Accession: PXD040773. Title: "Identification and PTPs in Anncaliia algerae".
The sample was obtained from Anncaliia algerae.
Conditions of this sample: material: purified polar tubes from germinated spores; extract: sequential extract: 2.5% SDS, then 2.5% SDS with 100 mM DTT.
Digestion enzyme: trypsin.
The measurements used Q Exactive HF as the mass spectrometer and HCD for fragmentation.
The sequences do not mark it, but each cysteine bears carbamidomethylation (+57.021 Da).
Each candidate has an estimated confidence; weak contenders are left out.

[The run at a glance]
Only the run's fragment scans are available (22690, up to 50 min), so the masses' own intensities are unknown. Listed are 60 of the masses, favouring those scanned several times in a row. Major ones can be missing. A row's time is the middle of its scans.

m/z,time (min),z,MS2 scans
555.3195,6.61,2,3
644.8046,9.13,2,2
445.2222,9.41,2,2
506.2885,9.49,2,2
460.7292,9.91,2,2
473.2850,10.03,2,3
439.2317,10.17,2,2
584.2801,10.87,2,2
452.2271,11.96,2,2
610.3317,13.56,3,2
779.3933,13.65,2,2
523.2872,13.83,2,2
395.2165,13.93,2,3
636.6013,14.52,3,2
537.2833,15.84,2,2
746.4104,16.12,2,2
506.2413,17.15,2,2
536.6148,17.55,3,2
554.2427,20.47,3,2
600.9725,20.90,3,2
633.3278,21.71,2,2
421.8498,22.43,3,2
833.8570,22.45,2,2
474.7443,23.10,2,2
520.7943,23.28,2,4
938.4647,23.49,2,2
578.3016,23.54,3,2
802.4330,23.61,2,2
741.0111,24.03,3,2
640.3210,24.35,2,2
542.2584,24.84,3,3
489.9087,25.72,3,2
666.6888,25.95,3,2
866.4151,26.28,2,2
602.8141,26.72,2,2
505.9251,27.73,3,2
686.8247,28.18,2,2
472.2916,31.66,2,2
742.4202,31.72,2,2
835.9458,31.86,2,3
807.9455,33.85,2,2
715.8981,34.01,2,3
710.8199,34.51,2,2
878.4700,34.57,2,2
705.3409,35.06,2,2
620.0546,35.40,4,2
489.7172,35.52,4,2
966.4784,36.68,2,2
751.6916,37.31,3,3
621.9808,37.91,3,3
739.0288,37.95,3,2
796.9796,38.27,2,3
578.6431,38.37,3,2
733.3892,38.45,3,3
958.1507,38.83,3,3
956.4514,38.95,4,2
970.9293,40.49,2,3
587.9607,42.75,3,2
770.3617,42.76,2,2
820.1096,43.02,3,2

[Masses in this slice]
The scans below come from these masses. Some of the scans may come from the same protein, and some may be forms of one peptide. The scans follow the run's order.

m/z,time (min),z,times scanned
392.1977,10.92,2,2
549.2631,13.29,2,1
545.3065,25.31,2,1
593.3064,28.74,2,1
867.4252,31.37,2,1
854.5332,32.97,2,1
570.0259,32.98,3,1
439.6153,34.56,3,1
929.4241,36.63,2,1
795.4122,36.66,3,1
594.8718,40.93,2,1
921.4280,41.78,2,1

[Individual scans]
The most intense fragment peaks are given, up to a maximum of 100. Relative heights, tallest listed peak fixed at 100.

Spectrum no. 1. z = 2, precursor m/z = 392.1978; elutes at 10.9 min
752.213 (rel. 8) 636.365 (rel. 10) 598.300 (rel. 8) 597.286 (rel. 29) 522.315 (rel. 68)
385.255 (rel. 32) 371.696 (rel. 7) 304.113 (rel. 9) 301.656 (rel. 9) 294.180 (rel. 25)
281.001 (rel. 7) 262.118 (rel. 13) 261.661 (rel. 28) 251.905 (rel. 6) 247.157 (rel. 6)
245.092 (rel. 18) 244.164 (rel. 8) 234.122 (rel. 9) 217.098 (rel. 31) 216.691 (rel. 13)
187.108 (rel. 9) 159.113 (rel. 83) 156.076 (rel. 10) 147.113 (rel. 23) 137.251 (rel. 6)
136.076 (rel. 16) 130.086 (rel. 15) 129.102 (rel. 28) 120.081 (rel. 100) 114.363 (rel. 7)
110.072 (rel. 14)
Ion assignments: nothing assigned
Suggested sequence: not identified

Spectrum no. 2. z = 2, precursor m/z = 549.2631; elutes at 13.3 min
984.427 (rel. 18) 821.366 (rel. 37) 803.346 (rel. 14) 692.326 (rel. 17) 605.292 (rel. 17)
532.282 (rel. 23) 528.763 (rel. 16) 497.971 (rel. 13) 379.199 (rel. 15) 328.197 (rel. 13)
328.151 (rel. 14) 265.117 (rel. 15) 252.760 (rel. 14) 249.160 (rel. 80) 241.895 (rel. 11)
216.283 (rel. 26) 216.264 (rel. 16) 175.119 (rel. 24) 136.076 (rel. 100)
Ion assignments:
379.199,y3
605.292,y5
692.326,y6
821.366,y7
984.427,y8
249.160,a2
328.151,internal-PET
136.076,Y immonium
Suggested sequence: IYESPETMK
Match confidence: confident
Not ruled out: none

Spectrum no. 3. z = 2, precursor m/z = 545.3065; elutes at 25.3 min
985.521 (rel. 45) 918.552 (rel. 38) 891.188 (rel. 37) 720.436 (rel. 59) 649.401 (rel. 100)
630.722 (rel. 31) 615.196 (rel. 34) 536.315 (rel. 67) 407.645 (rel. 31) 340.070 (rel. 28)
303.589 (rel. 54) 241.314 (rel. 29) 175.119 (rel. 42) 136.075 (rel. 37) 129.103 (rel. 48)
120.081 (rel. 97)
Ion assignments:
175.119,y1
536.315,y4
649.401,y5
720.436,y6
918.552,y8
120.081,F immonium
Suggested sequence: NGPTALIFTR
Match confidence: confident
Not ruled out: none

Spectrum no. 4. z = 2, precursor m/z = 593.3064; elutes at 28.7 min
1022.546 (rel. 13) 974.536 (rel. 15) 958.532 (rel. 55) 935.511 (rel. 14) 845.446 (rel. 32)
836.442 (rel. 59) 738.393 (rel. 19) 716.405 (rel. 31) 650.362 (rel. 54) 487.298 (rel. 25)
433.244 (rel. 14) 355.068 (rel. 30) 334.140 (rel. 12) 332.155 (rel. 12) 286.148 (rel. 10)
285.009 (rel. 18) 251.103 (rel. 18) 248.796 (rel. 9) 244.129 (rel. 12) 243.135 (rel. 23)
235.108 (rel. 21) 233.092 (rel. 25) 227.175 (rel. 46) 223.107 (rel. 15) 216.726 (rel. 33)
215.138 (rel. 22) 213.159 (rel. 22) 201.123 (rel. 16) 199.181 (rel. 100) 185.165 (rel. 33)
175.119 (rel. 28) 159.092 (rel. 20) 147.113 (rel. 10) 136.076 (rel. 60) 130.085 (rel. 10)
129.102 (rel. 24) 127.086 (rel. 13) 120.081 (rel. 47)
Ion assignments:
175.119,y1
487.298,y4
650.362,y5
836.442,y6
935.511,y7
1022.546,y8
251.103,b2
286.148,y2-NH3
233.092,b2-H2O
223.107,a2
136.076,Y immonium
159.092,W immonium
Suggested sequence: YSVWYALQR
Match confidence: confident
Not ruled out: none

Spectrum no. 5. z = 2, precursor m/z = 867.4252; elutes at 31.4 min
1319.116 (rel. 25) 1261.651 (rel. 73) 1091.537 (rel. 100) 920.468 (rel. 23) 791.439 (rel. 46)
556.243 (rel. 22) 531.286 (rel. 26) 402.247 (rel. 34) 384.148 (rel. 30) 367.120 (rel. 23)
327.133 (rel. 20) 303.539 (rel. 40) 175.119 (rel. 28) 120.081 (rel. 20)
Ion assignments:
175.119,y1
402.247,y3
531.286,y4
791.439,y6
920.468,y7
1091.537,y9
1261.651,y11
327.133,b4-H2O
384.148,b5-H2O
120.081,F immonium
Suggested sequence: GASEGAGLGNEFLENIR
Match confidence: probable
Not ruled out: none

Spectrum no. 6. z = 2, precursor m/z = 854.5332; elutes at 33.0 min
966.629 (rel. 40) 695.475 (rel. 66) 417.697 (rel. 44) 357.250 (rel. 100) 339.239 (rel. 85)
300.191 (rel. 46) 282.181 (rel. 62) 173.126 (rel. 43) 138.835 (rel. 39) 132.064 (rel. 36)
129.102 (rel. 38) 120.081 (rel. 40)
Ion assignments:
357.250,y3
695.475,y6
966.629,y9
300.191,b3
129.102,y1-H2O
339.239,y3-H2O
282.181,b3-H2O
Suggested sequence: LVSLLDTAVTPLKPIK
Match confidence: probable
Not ruled out: none

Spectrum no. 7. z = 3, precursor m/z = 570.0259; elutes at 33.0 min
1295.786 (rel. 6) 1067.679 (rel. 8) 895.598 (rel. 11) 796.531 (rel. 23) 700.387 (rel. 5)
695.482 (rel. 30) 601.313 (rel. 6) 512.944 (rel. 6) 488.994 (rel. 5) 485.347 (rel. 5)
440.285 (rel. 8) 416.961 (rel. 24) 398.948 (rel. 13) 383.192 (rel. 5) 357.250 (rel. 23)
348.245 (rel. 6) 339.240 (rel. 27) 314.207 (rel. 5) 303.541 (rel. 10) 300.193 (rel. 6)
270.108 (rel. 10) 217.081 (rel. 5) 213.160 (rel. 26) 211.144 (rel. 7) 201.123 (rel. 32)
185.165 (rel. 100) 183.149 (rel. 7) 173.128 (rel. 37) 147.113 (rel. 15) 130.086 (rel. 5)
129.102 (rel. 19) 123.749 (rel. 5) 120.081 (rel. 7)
Same neutral mass as scan 6, in a different charge state and at about the same time. Shared peaks include that scan's b3, y3 and y6.
Ion assignments:
147.113,y1
357.250,y3
485.347,y4
695.482,y6
348.245,y6^2
796.531,y7
895.598,y8
1067.679,y10
1295.786,y12
213.160,b2
300.193,b3
129.102,y1-H2O
130.086,y1-NH3
339.240,y3-H2O
185.165,a2
173.128,internal-SL-CO
183.149,internal-PL-CO
201.123,internal-SL
211.144,internal-PL
217.081,internal-DT
314.207,internal-SLL
440.285,internal-TPLK
Suggested sequence: LVSLLDTAVTPLKPIK
Match confidence: confident
Not ruled out: none

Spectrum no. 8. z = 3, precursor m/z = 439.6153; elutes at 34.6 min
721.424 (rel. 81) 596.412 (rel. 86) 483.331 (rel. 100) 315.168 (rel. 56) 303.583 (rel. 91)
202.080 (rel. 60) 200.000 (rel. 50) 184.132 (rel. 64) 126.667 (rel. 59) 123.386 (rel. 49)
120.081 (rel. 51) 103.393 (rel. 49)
Ion assignments:
721.424,y6
483.331,b5
596.412,b6
202.080,internal-SN
315.168,internal-LSN
120.081,F immonium
Suggested sequence: KAVIAILSNLFK
Match confidence: possible
Not ruled out: none

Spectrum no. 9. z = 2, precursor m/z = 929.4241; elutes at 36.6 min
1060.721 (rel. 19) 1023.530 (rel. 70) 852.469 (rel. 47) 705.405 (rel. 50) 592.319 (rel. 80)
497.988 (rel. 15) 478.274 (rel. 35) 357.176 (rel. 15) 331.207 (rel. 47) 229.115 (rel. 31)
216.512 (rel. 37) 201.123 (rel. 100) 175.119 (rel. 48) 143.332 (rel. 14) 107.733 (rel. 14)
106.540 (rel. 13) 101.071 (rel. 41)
Ion assignments:
175.119,y1
331.207,y3
478.274,y4
592.319,y5
705.405,y6
852.469,y7
1023.530,y9
229.115,b2
357.176,b3
201.123,a2
101.071,Q immonium
Suggested sequence: DLQSDM(ox)EGNFINFGVR
Match confidence: confident
Not ruled out: none

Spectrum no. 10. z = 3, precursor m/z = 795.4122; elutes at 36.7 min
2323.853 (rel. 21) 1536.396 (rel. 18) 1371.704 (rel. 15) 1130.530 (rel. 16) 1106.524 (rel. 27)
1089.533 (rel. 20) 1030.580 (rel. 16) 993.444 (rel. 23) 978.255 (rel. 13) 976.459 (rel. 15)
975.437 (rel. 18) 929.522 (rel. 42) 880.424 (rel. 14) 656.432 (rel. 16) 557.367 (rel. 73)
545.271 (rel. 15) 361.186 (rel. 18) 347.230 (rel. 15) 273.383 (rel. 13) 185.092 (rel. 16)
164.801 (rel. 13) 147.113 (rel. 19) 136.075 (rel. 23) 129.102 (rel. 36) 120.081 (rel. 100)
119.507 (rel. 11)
Ion assignments:
147.113,y1
347.230,y3
557.367,y5
656.432,y6
929.522,y9
1030.580,y10
993.444,b8
1106.524,b9
129.102,y1-H2O
185.092,b3-H2O^2
975.437,b8-H2O
120.081,F immonium
136.075,Y immonium
Suggested sequence: KEENYDLTIFTTGSEVPLSLK
Match confidence: probable
Not ruled out: none

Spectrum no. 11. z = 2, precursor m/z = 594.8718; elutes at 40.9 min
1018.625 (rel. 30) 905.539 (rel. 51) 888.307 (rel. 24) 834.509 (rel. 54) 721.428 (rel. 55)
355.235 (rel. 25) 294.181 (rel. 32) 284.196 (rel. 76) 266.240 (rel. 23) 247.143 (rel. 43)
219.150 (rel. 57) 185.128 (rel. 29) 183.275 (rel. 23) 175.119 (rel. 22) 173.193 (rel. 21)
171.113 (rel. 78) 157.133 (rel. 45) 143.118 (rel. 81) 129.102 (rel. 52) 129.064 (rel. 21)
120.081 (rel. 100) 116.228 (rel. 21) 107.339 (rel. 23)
Ion assignments:
294.181,y2
721.428,y6
834.509,y7
905.539,y8
1018.625,y9
171.113,b2
284.196,b3
355.235,b4
129.102,y1-H2O
143.118,a2
157.133,internal-IA-CO
185.128,internal-IA
120.081,F immonium
Suggested sequence: AVIAILSNLFK
Match confidence: confident
Not ruled out: none

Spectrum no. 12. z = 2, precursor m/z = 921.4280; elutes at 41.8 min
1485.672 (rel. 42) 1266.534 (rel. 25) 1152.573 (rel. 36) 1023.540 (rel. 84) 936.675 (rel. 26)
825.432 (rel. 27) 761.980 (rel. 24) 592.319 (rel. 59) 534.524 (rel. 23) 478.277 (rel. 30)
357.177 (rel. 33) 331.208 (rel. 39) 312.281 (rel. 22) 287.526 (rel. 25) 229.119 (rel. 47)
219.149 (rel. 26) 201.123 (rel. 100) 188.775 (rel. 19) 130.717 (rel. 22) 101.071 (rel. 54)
Relative to scan 9, this peptide measures about 15.99 Da lighter. Shared peaks include scan 9's b2, b3, y3, y4, y5 and y9.
Ion assignments:
331.208,y3
478.277,y4
592.319,y5
1023.540,y9
1152.573,y10
1485.672,y13
229.119,b2
357.177,b3
201.123,a2
101.071,Q immonium
Suggested sequence: DLQSDMEGNFINFGVR
Match confidence: probable
Not ruled out: none

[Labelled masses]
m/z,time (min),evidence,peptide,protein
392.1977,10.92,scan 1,no label,-
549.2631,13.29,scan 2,IYESPETMK,40S ribosomal protein S24 (A0A059EZ52)
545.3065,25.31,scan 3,NGPTALIFTR,Transketolase-like pyrimidine-binding domain-containing protein (A0A059F1H9)
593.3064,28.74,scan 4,YSVWYALQR,Transketolase-like pyrimidine-binding domain-containing protein (A0A059F1H9)
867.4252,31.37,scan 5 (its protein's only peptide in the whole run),GASEGAGLGNEFLENIR,GTP-binding protein YchF (A0A059F3B2) (rests on one peptide)
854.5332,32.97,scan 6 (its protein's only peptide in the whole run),LVSLLDTAVTPLKPIK,RRM Nup35-type domain-containing protein (A0A059EW73) (rests on one peptide)
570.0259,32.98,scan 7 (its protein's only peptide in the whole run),LVSLLDTAVTPLKPIK,RRM Nup35-type domain-containing protein (A0A059EW73) (rests on one peptide)
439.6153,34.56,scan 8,KAVIAILSNLFK (uncertain),"40S ribosomal protein S24 (A0A059EZ52), if the peptide is right"
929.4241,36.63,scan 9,DLQSDM(ox)EGNFINFGVR,Transketolase-like pyrimidine-binding domain-containing protein (A0A059F1H9)
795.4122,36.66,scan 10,KEENYDLTIFTTGSEVPLSLK,Transketolase-like pyrimidine-binding domain-containing protein (A0A059F1H9)
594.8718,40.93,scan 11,AVIAILSNLFK,40S ribosomal protein S24 (A0A059EZ52)
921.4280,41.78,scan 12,DLQSDMEGNFINFGVR,Transketolase-like pyrimidine-binding domain-containing protein (A0A059F1H9)

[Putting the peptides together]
- Scans 2 and 11: 2 peptides of 40S ribosomal protein S24 (H312_02605, A0A059EZ52). These scans cover residues 23-33 and 59-67 of its 109 residues. Scan 8 may belong here too.
- Scans 3, 4, 9, 10 and 12: 4 peptides of Transketolase-like pyrimidine-binding domain-containing protein (H312_01747, A0A059F1H9). These scans cover residues 393-408, 498-516 and 539-559 of its 653 residues.